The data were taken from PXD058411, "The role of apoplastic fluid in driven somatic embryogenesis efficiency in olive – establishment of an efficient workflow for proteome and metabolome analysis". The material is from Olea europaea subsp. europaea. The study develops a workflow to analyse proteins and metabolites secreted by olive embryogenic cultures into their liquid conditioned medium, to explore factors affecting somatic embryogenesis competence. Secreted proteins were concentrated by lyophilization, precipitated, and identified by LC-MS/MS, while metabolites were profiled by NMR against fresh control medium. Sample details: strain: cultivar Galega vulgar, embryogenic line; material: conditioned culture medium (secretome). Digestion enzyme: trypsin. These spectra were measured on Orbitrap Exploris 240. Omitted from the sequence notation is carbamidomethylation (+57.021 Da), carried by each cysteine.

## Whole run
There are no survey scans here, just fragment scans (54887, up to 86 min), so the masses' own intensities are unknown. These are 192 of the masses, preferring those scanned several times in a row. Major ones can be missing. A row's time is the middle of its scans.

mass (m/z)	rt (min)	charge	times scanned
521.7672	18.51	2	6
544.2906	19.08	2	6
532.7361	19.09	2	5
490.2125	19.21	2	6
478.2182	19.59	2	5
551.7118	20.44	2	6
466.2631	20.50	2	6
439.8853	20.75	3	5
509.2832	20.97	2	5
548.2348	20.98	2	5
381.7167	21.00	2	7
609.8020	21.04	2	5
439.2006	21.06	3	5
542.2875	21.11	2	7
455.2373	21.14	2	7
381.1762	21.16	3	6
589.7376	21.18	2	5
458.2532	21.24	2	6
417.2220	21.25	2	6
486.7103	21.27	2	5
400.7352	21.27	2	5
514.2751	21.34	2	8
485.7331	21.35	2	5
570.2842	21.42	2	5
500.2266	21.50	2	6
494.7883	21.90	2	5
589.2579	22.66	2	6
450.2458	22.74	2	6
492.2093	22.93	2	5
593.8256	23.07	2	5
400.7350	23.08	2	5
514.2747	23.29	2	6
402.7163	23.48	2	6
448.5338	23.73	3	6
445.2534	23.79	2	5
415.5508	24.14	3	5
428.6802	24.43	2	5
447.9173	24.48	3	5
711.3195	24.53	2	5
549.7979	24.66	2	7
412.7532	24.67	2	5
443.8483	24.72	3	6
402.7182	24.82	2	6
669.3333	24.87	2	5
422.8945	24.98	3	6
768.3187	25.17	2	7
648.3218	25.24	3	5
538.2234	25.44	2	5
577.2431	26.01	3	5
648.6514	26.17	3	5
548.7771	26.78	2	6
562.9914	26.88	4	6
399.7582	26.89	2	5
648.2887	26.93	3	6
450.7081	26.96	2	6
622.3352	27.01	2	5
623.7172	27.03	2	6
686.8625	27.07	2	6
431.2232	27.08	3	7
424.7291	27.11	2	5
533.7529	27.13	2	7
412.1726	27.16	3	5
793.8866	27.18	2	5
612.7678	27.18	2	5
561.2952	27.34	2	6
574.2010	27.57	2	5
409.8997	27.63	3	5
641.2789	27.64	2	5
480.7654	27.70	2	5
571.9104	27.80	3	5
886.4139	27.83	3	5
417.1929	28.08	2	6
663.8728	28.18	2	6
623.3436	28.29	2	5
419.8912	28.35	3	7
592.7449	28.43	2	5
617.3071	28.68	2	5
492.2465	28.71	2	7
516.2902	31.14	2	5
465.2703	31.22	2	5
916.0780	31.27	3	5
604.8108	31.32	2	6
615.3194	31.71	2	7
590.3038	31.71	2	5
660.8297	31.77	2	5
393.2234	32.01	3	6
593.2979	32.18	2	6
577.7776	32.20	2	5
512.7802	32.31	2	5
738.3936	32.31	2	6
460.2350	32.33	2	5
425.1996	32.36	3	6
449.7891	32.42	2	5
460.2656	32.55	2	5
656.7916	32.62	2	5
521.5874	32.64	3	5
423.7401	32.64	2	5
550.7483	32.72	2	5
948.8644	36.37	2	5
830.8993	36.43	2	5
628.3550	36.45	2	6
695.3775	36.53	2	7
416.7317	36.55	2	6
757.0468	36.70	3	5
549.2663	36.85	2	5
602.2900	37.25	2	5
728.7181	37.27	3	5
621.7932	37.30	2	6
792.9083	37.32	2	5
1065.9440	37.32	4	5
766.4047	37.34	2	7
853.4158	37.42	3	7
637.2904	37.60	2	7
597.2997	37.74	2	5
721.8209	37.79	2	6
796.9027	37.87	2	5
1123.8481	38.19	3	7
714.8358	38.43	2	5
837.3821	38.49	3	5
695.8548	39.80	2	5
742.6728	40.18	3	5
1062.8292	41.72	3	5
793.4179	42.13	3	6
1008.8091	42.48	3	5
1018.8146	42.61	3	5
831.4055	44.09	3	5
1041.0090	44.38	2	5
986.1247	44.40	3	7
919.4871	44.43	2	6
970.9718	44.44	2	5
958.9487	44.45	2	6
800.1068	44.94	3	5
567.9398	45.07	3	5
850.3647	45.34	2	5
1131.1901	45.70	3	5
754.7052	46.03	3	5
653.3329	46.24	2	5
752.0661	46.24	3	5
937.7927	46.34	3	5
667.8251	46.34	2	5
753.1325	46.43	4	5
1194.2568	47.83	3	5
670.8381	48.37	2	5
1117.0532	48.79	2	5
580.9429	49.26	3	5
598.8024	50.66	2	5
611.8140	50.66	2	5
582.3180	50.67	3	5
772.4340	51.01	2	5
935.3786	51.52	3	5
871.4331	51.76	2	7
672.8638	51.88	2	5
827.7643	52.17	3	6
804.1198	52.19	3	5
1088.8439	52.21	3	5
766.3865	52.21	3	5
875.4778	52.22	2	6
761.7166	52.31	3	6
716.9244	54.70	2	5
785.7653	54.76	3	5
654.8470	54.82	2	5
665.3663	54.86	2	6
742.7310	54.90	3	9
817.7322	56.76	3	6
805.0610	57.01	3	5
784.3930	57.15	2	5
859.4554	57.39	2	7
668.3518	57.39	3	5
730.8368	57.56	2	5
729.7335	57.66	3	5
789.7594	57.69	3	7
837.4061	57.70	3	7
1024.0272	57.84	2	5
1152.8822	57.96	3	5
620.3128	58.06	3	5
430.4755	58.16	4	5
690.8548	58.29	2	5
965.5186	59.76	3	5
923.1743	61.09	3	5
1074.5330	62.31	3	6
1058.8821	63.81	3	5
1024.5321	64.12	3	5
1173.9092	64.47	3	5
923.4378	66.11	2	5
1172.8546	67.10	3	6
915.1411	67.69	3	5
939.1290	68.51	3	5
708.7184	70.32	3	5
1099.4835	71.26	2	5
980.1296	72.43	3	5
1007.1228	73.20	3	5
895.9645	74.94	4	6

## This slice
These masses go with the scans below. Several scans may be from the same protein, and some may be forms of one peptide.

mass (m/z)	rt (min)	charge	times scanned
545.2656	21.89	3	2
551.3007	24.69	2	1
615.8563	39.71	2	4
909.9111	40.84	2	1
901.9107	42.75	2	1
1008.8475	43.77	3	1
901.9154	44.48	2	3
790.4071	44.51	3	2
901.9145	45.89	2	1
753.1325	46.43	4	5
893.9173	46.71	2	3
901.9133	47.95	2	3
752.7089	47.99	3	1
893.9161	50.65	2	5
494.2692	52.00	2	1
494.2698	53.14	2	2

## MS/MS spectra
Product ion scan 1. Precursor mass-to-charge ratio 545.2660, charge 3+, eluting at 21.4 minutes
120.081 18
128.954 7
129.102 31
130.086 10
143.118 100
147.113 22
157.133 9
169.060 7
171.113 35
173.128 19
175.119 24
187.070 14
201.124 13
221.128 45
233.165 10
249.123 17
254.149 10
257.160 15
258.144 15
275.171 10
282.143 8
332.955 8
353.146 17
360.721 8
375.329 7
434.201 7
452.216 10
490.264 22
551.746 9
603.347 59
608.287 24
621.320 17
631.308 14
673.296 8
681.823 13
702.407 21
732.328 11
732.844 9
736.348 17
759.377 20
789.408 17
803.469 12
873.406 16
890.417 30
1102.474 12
Candidate: AVTFIDNHDTGSTQK
Reliability: confident, 99%
Peak identities:
- 147.113: y1
- 275.171: y2
- 621.320: y6
- 736.348: y7
- 873.406: y8
- 1102.474: y10
- 551.746: y10^2+
- 608.287: y11^2+
- 681.823: y12^2+
- 171.113: b2
- 129.102: y1-18
- 130.086: y1-17
- 257.160: y2-18
- 258.144: y2-17
- 673.296: y12-17^2+
- 254.149: b3-18
- 143.118: a2
- 173.128: int(VT-28)
- 201.124: int(VT)
- 221.128: int(TF-28)
- 249.123: int(TF)
- 120.081: Imm-F

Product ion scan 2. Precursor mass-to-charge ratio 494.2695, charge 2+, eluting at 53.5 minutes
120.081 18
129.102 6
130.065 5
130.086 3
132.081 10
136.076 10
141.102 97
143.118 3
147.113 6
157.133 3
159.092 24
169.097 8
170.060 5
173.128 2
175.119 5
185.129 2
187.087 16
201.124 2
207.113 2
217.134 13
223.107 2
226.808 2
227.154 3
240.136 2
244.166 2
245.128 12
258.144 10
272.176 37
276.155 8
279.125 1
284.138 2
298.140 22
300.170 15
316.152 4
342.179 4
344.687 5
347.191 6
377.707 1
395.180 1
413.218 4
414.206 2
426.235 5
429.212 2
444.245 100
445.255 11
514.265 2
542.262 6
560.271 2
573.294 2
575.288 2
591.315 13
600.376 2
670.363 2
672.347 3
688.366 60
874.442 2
Candidate: IWPFPAEK
Reliability: confident, 99%
Peak identities:
- 147.113: y1
- 276.155: y2
- 347.191: y3
- 444.245: y4
- 591.315: y5
- 688.366: y6
- 344.687: y6^2+
- 874.442: y7
- 300.170: b2
- 129.102: y1-18
- 130.086: y1-17
- 258.144: y2-18
- 426.235: y4-18
- 670.363: y6-18
- 429.212: y7-17^2+
- 272.176: a2
- 141.102: int(PA-28)
- 169.097: int(PA)
- 217.134: int(PF-28)
- 245.128: int(PF)
- 284.138: int(WP)
- 298.140: int(PAE)
- 342.179: int(PFP)
- 413.218: int(PFPA)
- 542.262: int(PFPAE)
- 120.081: Imm-F
- 159.092: Imm-W

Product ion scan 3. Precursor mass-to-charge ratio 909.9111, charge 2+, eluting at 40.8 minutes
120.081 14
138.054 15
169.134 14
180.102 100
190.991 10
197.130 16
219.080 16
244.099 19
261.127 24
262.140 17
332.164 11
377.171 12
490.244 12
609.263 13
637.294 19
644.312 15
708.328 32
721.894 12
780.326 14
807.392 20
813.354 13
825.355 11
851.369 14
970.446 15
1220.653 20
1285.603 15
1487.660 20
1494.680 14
Candidate: IM[Oxidation]ASDSDLYVAM[Oxidation]IDDK
Reliability: confident, 99%
Peak identities:
- 262.140: y2
- 377.171: y3
- 490.244: y4
- 637.294: y5
- 708.328: y6
- 807.392: y7
- 970.446: y8
- 1285.603: y11
- 1487.660: y13
- 261.127: b2
- 332.164: b3
- 197.130: b2-64

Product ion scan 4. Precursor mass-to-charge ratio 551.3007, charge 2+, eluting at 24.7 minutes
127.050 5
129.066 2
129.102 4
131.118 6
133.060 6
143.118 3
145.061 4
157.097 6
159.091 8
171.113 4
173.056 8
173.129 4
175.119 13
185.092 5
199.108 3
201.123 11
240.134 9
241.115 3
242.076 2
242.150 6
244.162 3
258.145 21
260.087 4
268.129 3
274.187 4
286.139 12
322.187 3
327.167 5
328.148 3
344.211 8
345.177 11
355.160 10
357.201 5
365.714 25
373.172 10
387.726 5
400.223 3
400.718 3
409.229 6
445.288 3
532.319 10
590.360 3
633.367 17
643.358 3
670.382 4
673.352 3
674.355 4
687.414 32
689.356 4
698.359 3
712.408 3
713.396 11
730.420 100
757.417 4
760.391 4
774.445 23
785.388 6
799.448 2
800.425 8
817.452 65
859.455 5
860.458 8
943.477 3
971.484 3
Candidate: NGISPTSK[Carbamyl]VR
Reliability: fairly confident, 90%
Peak identities:
- 175.119: y1
- 274.187: y2
- 445.288: y3
- 532.319: y4
- 633.367: y5
- 730.420: y6
- 365.714: y6^2+
- 817.452: y7
- 409.229: y7^2+
- 712.408: y6-18
- 713.396: y6-17
- 357.201: y6-17^2+
- 799.448: y7-18
- 800.425: y7-17
- 400.223: y7-18^2+
- 400.718: y7-17^2+
- 268.129: b3-17
- 355.160: b4-17
- 143.118: int(GI-28)
- 157.097: int(SP-28)
- 171.113: int(GI)
- 173.129: int(IS-28)
- 185.092: int(SP)
- 199.108: int(PT)
- 201.123: int(IS)
- 240.134: int(GIS-18)
- 258.145: int(GIS)
- 286.139: int(SPT)
- 373.172: int(SPTS)

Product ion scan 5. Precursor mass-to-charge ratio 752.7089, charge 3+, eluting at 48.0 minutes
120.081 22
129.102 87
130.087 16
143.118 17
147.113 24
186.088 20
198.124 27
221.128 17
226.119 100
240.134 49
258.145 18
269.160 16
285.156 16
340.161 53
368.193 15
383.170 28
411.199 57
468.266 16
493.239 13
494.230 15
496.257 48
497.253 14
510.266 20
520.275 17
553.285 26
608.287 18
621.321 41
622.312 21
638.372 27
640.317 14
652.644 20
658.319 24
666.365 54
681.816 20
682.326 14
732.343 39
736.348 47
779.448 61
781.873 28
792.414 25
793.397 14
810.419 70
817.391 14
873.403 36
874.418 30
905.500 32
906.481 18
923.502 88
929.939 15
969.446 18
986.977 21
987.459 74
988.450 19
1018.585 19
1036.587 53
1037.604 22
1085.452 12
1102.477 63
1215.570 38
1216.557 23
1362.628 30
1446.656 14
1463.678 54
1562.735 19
Compared with scan 1, the neutral mass is about 622.33 Da heavier. Recurring here: scan 1's y1, y6, y7, y8, y10, y11^2+ and y12^2+.
Candidate: GILPQNAVTFIDNHDTGSTQK
Reliability: confident, 99%
Peak identities:
- 147.113: y1
- 520.275: y5
- 621.321: y6
- 736.348: y7
- 873.403: y8
- 987.459: y9
- 494.230: y9^2+
- 1102.477: y10
- 1215.570: y11
- 608.287: y11^2+
- 1362.628: y12
- 681.816: y12^2+
- 1463.678: y13
- 732.343: y13^2+
- 1562.735: y14
- 781.873: y14^2+
- 817.391: y15^2+
- 874.418: y16^2+
- 986.977: y18^2+
- 658.319: y18^3+
- 129.102: y1-18
- 130.087: y1-17
- 258.145: y2-17
- 969.446: y9-18
- 1085.452: y10-17
- 1446.656: y13-17
- 929.939: y17-17^2+
- 143.118: a2
- 285.156: int(NAV)
- 340.161: int(PQN)
- 411.199: int(PQNA)
- 510.266: int(PQNAV)
- 120.081: Imm-F

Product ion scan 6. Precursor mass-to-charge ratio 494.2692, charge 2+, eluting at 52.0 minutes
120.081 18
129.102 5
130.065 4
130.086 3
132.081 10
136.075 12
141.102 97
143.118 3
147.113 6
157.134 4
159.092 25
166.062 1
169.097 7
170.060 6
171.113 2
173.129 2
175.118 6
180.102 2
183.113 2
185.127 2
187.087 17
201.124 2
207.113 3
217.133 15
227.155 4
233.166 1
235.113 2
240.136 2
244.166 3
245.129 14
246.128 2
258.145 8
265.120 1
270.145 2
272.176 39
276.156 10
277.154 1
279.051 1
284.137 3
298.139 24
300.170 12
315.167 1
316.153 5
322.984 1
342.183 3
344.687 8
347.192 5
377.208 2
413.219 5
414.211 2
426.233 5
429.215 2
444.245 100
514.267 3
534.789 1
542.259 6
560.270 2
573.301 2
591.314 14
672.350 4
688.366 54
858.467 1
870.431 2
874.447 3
The same precursor as scan 2, but 2 min earlier. Shared peaks include that scan's y1, y2, y3, y4, y5, y6, y6^2+ and y7.
Candidate: IWPFPAEK
Reliability: confident, 99%
Peak identities:
- 147.113: y1
- 276.156: y2
- 347.192: y3
- 444.245: y4
- 591.314: y5
- 688.366: y6
- 344.687: y6^2+
- 874.447: y7
- 300.170: b2
- 129.102: y1-18
- 130.086: y1-17
- 258.145: y2-18
- 426.233: y4-18
- 573.301: y5-18
- 429.215: y7-17^2+
- 272.176: a2
- 141.102: int(PA-28)
- 169.097: int(PA)
- 217.133: int(PF-28)
- 245.129: int(PF)
- 284.137: int(WP)
- 298.139: int(PAE)
- 342.183: int(PFP)
- 413.219: int(PFPA)
- 542.259: int(PFPAE)
- 120.081: Imm-F
- 159.092: Imm-W

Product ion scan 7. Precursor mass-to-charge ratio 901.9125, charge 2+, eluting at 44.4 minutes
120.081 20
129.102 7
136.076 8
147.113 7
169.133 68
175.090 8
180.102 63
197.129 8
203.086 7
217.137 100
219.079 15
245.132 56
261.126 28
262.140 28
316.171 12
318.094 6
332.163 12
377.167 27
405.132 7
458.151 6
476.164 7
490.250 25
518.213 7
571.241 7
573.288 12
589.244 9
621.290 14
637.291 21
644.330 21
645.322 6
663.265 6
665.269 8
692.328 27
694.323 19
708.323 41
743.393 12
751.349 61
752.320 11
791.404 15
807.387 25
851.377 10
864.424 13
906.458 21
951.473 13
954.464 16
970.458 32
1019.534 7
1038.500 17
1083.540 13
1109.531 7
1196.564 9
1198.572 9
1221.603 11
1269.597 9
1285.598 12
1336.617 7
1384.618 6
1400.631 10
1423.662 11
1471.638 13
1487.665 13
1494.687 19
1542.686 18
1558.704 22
Relative to scan 3, this peptide measures about 16.00 Da lighter. The peaks in common include that scan's y3, y4, y5, y6, y7, y8, y11 and y13. Shifted by that mass: that scan's b2 to 245.132, b3 to 316.171.
Candidate: IMASDSDLYVAM[Oxidation]IDDK
Reliability: confident, 99%
Peak identities:
- 147.113: y1
- 262.140: y2
- 377.167: y3
- 490.250: y4
- 637.291: y5
- 708.323: y6
- 807.387: y7
- 970.458: y8
- 1083.540: y9
- 1198.572: y10
- 1285.598: y11
- 1400.631: y12
- 1487.665: y13
- 1558.704: y14
- 245.132: b2
- 316.171: b3
- 129.102: y1-18
- 573.288: y5-64
- 644.330: y6-64
- 743.393: y7-64
- 906.458: y8-64
- 1221.603: y11-64
- 1423.662: y13-64
- 217.137: a2
- 318.094: int(DSD)
- 332.163: int(AM[Oxidation]I)
- 136.076: Imm-Y

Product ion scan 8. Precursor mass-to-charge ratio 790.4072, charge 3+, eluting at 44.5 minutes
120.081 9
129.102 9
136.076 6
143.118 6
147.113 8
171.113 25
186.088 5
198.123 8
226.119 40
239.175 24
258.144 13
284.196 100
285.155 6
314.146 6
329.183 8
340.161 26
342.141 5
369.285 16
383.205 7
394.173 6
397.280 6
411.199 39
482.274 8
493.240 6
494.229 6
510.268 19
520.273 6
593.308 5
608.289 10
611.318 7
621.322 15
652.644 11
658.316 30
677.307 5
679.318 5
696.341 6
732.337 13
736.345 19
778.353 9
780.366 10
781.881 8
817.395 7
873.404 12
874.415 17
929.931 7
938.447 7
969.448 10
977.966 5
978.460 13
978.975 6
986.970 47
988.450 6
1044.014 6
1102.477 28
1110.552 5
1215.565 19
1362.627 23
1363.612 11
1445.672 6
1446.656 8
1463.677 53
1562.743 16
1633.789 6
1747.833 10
Compared with scan 5, the neutral mass is about 113.09 Da heavier. Shared peaks include scan 5's y12, y13, y13^2+, y14, y14^2+, y15^2+, y16^2+ and y18^2+.
Candidate: IGILPQNAVTFIDNHDTGSTQK
Reliability: confident, 99%
Peak identities:
- 147.113: y1
- 520.273: y5
- 621.322: y6
- 736.345: y7
- 873.404: y8
- 494.229: y9^2+
- 1102.477: y10
- 1215.565: y11
- 608.289: y11^2+
- 1362.627: y12
- 1463.677: y13
- 732.337: y13^2+
- 1562.743: y14
- 781.881: y14^2+
- 1633.789: y15
- 817.395: y15^2+
- 1747.833: y16
- 874.415: y16^2+
- 938.447: y17^2+
- 986.970: y18^2+
- 171.113: b2
- 284.196: b3
- 397.280: b4
- 129.102: y1-18
- 258.144: y2-17
- 969.448: y9-18
- 1445.672: y13-18
- 1446.656: y13-17
- 929.931: y17-17^2+
- 977.966: y18-18^2+
- 978.460: y18-17^2+
- 143.118: a2
- 369.285: a4
- 186.088: int(NA)
- 198.123: int(PQ-28)
- 226.119: int(PQ)
- 285.155: int(NAV)
- 314.146: int(QNA)
- 340.161: int(PQN)
- 411.199: int(PQNA)
- 510.268: int(PQNAV)
- 611.318: int(PQNAVT)
- 120.081: Imm-F

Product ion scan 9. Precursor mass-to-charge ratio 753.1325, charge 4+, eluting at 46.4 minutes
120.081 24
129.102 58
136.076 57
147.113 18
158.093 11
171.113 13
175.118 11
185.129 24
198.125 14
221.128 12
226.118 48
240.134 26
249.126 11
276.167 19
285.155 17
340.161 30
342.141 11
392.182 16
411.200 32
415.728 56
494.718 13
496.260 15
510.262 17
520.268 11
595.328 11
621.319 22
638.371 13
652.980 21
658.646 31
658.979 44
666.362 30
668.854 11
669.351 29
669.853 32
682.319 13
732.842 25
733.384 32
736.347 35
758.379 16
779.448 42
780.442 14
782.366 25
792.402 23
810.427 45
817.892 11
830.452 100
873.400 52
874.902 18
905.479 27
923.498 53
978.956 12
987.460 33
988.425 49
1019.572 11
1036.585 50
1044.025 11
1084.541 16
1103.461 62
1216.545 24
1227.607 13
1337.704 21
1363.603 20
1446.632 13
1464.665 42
Against scan 8, this peptide measures about 640.30 Da heavier. Recurring here: that scan's y1, y5, y6, y7 and y8.
Candidate: EKPPGMIGILPQNAVTFIDN[Deamidated]HDTGSTQK
Reliability: confident, 99%
Peak identities:
- 147.113: y1
- 520.268: y5
- 621.319: y6
- 736.347: y7
- 873.400: y8
- 988.425: y9
- 494.718: y9^2+
- 1103.461: y10
- 1216.545: y11
- 1363.603: y12
- 682.319: y12^2+
- 1464.665: y13
- 732.842: y13^2+
- 782.366: y14^2+
- 817.892: y15^2+
- 874.902: y16^2+
- 987.460: y18^2+
- 658.646: y18^3+
- 1044.025: y19^2+
- 810.427: b8
- 923.498: b9
- 1036.585: b10
- 129.102: y1-18
- 1446.632: y13-18
- 978.956: y18-17^2+
- 240.134: b2-18
- 792.402: b8-18
- 905.479: b9-18
- 1019.572: b10-17
- 171.113: int(IG)
- 198.125: int(PQ-28)
- 226.118: int(PQ)
- 285.155: int(NAV)
- 340.161: int(PQN)
- 411.200: int(PQNA)
- 496.260: int(PPGMI)
- 120.081: Imm-F
- 658.979: y18^3+ 13C

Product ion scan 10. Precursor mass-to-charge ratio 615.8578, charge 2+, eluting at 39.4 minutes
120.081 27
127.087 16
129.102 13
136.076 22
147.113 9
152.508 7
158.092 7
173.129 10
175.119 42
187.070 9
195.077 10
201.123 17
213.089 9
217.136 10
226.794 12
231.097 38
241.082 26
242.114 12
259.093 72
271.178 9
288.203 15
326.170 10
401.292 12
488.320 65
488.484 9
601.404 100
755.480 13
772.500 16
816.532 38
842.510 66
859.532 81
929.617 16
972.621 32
Candidate: EEISK[Carbamyl]LSLIR
Reliability: fairly confident, 90%
Peak identities:
- 175.119: y1
- 288.203: y2
- 488.320: y4
- 601.404: y5
- 772.500: y6
- 859.532: y7
- 972.621: y8
- 259.093: b2
- 158.092: y1-17
- 271.178: y2-17
- 755.480: y6-17
- 842.510: y7-17
- 241.082: b2-18
- 231.097: a2
- 173.129: int(IS-28)
- 201.123: int(IS)

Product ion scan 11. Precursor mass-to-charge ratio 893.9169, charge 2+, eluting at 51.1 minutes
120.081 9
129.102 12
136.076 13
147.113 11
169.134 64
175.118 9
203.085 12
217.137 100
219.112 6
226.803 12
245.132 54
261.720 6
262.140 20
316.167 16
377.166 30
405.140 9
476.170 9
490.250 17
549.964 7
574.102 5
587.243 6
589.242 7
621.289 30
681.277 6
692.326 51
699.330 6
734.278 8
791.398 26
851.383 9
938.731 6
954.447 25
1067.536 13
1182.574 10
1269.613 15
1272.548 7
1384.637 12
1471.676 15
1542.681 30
Compared with scan 7, the neutral mass is about 15.99 Da lighter. Recurring here: scan 7's b2, b3, y1, y2, y3 and y4. Moved by the same mass: scan 7's y5 to 621.289, y6 to 692.326, y7 to 791.398, y8 to 954.447, y9 to 1067.536.
Candidate: IMASDSDLYVAMIDDK
Reliability: confident, 99%
Peak identities:
- 147.113: y1
- 262.140: y2
- 377.166: y3
- 490.250: y4
- 621.289: y5
- 692.326: y6
- 791.398: y7
- 954.447: y8
- 1067.536: y9
- 1182.574: y10
- 1269.613: y11
- 1384.637: y12
- 1471.676: y13
- 1542.681: y14
- 245.132: b2
- 316.167: b3
- 129.102: y1-18
- 587.243: b6-18
- 217.137: a2
- 203.085: int(MA)
- 136.076: Imm-Y

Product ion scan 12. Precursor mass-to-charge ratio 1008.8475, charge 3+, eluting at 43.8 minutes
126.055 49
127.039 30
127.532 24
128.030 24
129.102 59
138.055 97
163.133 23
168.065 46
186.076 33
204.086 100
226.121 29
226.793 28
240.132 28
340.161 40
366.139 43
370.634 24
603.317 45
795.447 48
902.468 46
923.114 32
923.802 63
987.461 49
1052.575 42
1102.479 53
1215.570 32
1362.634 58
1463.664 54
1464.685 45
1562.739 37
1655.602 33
Compared with scan 8, the neutral mass is about 655.32 Da heavier. Shared peaks include that scan's y10, y11, y12, y13 and y14.
Candidate: EKPPGM[Oxidation]IGILPQNAVTFIDNHDTGSTQK
Reliability: tentative, 55%
Next best: EKPP[Oxidation]GMIGILPQNAVTFIDNHDTGSTQK - doubtful, 35%; anything else - doubtful, 10%
These differ only in where the modification sits.
Peak identities for the leading candidate:
- 987.461: y9
- 1102.479: y10
- 1215.570: y11
- 1362.634: y12
- 1463.664: y13
- 1562.739: y14
- 1052.575: b10
- 129.102: y1-18
- 603.317: y6-18
- 240.132: b2-18
- 340.161: int(PQN)

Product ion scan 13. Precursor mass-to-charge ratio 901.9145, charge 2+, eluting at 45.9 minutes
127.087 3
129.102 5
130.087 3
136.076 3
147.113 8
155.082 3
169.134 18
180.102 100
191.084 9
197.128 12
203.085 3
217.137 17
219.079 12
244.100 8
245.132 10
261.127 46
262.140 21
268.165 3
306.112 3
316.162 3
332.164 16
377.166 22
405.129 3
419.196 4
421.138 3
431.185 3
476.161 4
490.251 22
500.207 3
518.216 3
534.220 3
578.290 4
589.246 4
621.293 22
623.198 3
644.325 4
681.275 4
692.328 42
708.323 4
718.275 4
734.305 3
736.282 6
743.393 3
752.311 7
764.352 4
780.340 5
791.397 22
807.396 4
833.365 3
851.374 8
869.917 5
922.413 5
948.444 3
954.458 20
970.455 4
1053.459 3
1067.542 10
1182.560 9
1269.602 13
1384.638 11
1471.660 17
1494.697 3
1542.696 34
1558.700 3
Same precursor as scan 7, but 2 min later. A modification may sit on another residue here, which would move the fragments between the two sites. Recurring here: that scan's y1, y2, y3 and y4.
Candidate: IM[Oxidation]ASDSDLYVAMIDDK
Reliability: confident, 99%
Peak identities:
- 147.113: y1
- 262.140: y2
- 377.166: y3
- 490.251: y4
- 621.293: y5
- 692.328: y6
- 791.397: y7
- 954.458: y8
- 1067.542: y9
- 1182.560: y10
- 1269.602: y11
- 1384.638: y12
- 1471.660: y13
- 1542.696: y14
- 261.127: b2
- 332.164: b3
- 419.196: b4
- 534.220: b5
- 736.282: b7
- 129.102: y1-18
- 130.087: y1-17
- 197.128: b2-64
- 268.165: b3-64
- 718.275: b7-18
- 869.917: prec-64^2+
- 191.084: int(M[Oxidation]A-28)
- 203.085: int(AM)
- 217.137: int(MI-28)
- 219.079: int(M[Oxidation]A)
- 245.132: int(MI)
- 306.112: int(M[Oxidation]AS)
- 421.138: int(M[Oxidation]ASD)
- 136.076: Imm-Y

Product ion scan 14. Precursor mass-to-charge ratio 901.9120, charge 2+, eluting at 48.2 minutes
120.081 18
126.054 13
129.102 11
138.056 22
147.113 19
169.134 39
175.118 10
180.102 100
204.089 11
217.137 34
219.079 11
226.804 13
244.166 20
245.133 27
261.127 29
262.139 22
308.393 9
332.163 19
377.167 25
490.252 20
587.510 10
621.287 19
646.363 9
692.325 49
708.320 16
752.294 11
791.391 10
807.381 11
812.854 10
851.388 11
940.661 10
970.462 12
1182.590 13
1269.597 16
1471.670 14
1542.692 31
The same precursor as scan 7, but 4 min later. A modification may sit on another residue here, which would move the fragments between the two sites. The peaks in common include that scan's y1, y2, y3 and y4.
Candidate: IM[Oxidation]ASDSDLYVAMIDDK
Reliability: confident, 99%
Peak identities:
- 147.113: y1
- 262.139: y2
- 377.167: y3
- 490.252: y4
- 621.287: y5
- 692.325: y6
- 791.391: y7
- 1182.590: y10
- 1269.597: y11
- 1471.670: y13
- 1542.692: y14
- 261.127: b2
- 332.163: b3
- 129.102: y1-18

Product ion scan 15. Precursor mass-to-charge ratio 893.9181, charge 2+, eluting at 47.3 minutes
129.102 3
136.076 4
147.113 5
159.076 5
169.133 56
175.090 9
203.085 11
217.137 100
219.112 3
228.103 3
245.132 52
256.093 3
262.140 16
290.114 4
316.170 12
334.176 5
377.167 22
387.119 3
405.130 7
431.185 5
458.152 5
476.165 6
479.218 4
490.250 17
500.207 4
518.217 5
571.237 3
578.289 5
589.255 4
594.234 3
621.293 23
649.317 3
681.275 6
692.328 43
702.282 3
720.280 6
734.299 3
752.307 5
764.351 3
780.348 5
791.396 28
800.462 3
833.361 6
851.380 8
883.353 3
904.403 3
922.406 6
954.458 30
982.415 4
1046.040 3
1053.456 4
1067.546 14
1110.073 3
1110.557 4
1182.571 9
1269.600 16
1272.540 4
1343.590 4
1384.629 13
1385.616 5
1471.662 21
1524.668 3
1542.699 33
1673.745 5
The same precursor as scan 11, but 4 min earlier. Shared peaks include scan 11's y7, y8, y9, y10, y11, y12, y13 and y14.
Candidate: IMASDSDLYVAMIDDK
Reliability: confident, 99%
Peak identities:
- 147.113: y1
- 262.140: y2
- 377.167: y3
- 490.250: y4
- 621.293: y5
- 692.328: y6
- 791.396: y7
- 954.458: y8
- 1067.546: y9
- 1182.571: y10
- 1269.600: y11
- 1384.629: y12
- 1471.662: y13
- 1542.699: y14
- 1673.745: y15
- 245.132: b2
- 316.170: b3
- 720.280: b7
- 129.102: y1-18
- 702.282: b7-18
- 217.137: a2
- 159.076: int(AS)
- 175.090: int(MA-28)
- 203.085: int(MA)
- 290.114: int(MAS)
- 334.176: int(YVA)
- 136.076: Imm-Y

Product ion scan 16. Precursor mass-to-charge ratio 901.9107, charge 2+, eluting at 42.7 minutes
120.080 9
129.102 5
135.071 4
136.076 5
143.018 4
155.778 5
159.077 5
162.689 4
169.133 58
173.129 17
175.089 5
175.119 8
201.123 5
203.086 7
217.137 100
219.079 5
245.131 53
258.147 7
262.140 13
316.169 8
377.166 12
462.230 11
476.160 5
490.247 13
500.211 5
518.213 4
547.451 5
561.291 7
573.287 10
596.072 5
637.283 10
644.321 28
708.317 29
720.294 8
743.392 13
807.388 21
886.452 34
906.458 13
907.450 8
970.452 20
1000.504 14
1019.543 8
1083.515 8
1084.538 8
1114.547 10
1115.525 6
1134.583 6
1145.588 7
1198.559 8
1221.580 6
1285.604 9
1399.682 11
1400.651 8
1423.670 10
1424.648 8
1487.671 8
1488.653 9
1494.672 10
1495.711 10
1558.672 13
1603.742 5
Same precursor as scan 14, but 5 min earlier. A modification may sit on another residue here, which would move the fragments between the two sites. The peaks in common include that scan's y2, y3 and y4.
Candidate: IMASDSDLYVAM[Oxidation]IDDK
Reliability: confident, 99%
Peak identities:
- 262.140: y2
- 377.166: y3
- 490.247: y4
- 637.283: y5
- 708.317: y6
- 807.388: y7
- 970.452: y8
- 1198.559: y10
- 1285.604: y11
- 1400.651: y12
- 1487.671: y13
- 1558.672: y14
- 245.131: b2
- 316.169: b3
- 720.294: b7
- 129.102: y1-18
- 573.287: y5-64
- 644.321: y6-64
- 743.392: y7-64
- 906.458: y8-64
- 1019.543: y9-64
- 500.211: b5-18
- 217.137: a2
- 159.077: int(AS)
- 175.089: int(MA-28)
- 203.086: int(MA)
- 219.079: int(AM[Oxidation])
- 136.076: Imm-Y

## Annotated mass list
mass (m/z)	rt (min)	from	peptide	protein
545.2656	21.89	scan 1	AVTFIDNHDTGSTQK	Alpha-amylase (A0A8S0PKP6)
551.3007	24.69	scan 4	NGISPTSK[Carbamyl]VR	Alpha-amylase (A0A8S0PKP6)
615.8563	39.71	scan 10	EEISK[Carbamyl]LSLIR	Alpha-amylase (A0A8S0PKP6)
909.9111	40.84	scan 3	IM[Oxidation]ASDSDLYVAM[Oxidation]IDDK	Alpha-amylase (A0A8S0PKP6)
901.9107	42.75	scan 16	IMASDSDLYVAM[Oxidation]IDDK	Alpha-amylase (A0A8S0PKP6)
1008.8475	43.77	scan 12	EKPPGM[Oxidation]IGILPQNAVTFIDNHDTGSTQK (site uncertain)	Alpha-amylase (A0A8S0PKP6)
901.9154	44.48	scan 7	IMASDSDLYVAM[Oxidation]IDDK	Alpha-amylase (A0A8S0PKP6)
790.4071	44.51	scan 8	IGILPQNAVTFIDNHDTGSTQK	Alpha-amylase (A0A8S0PKP6)
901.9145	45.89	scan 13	IM[Oxidation]ASDSDLYVAMIDDK	Alpha-amylase (A0A8S0PKP6)
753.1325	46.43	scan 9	EKPPGMIGILPQNAVTFIDN[Deamidated]HDTGSTQK	Alpha-amylase (A0A8S0PKP6)
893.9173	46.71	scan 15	IMASDSDLYVAMIDDK	Alpha-amylase (A0A8S0PKP6)
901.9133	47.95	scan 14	IM[Oxidation]ASDSDLYVAMIDDK	Alpha-amylase (A0A8S0PKP6)
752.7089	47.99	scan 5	GILPQNAVTFIDNHDTGSTQK	Alpha-amylase (A0A8S0PKP6)
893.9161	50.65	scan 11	IMASDSDLYVAMIDDK	Alpha-amylase (A0A8S0PKP6)
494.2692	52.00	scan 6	IWPFPAEK	Alpha-amylase (A0A8S0PKP6)
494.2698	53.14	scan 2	IWPFPAEK	Alpha-amylase (A0A8S0PKP6)

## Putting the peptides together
- Scans 1, 2, 3, 4, 5, 6, 7, 8, 9, 10, 11, 12, 13, 14, 15 and 16: 8 peptides of Alpha-amylase (OLEA9_A107888, A0A8S0PKP6). These scans cover residues 290-325, 354-363 and 366-391 of its 426 residues.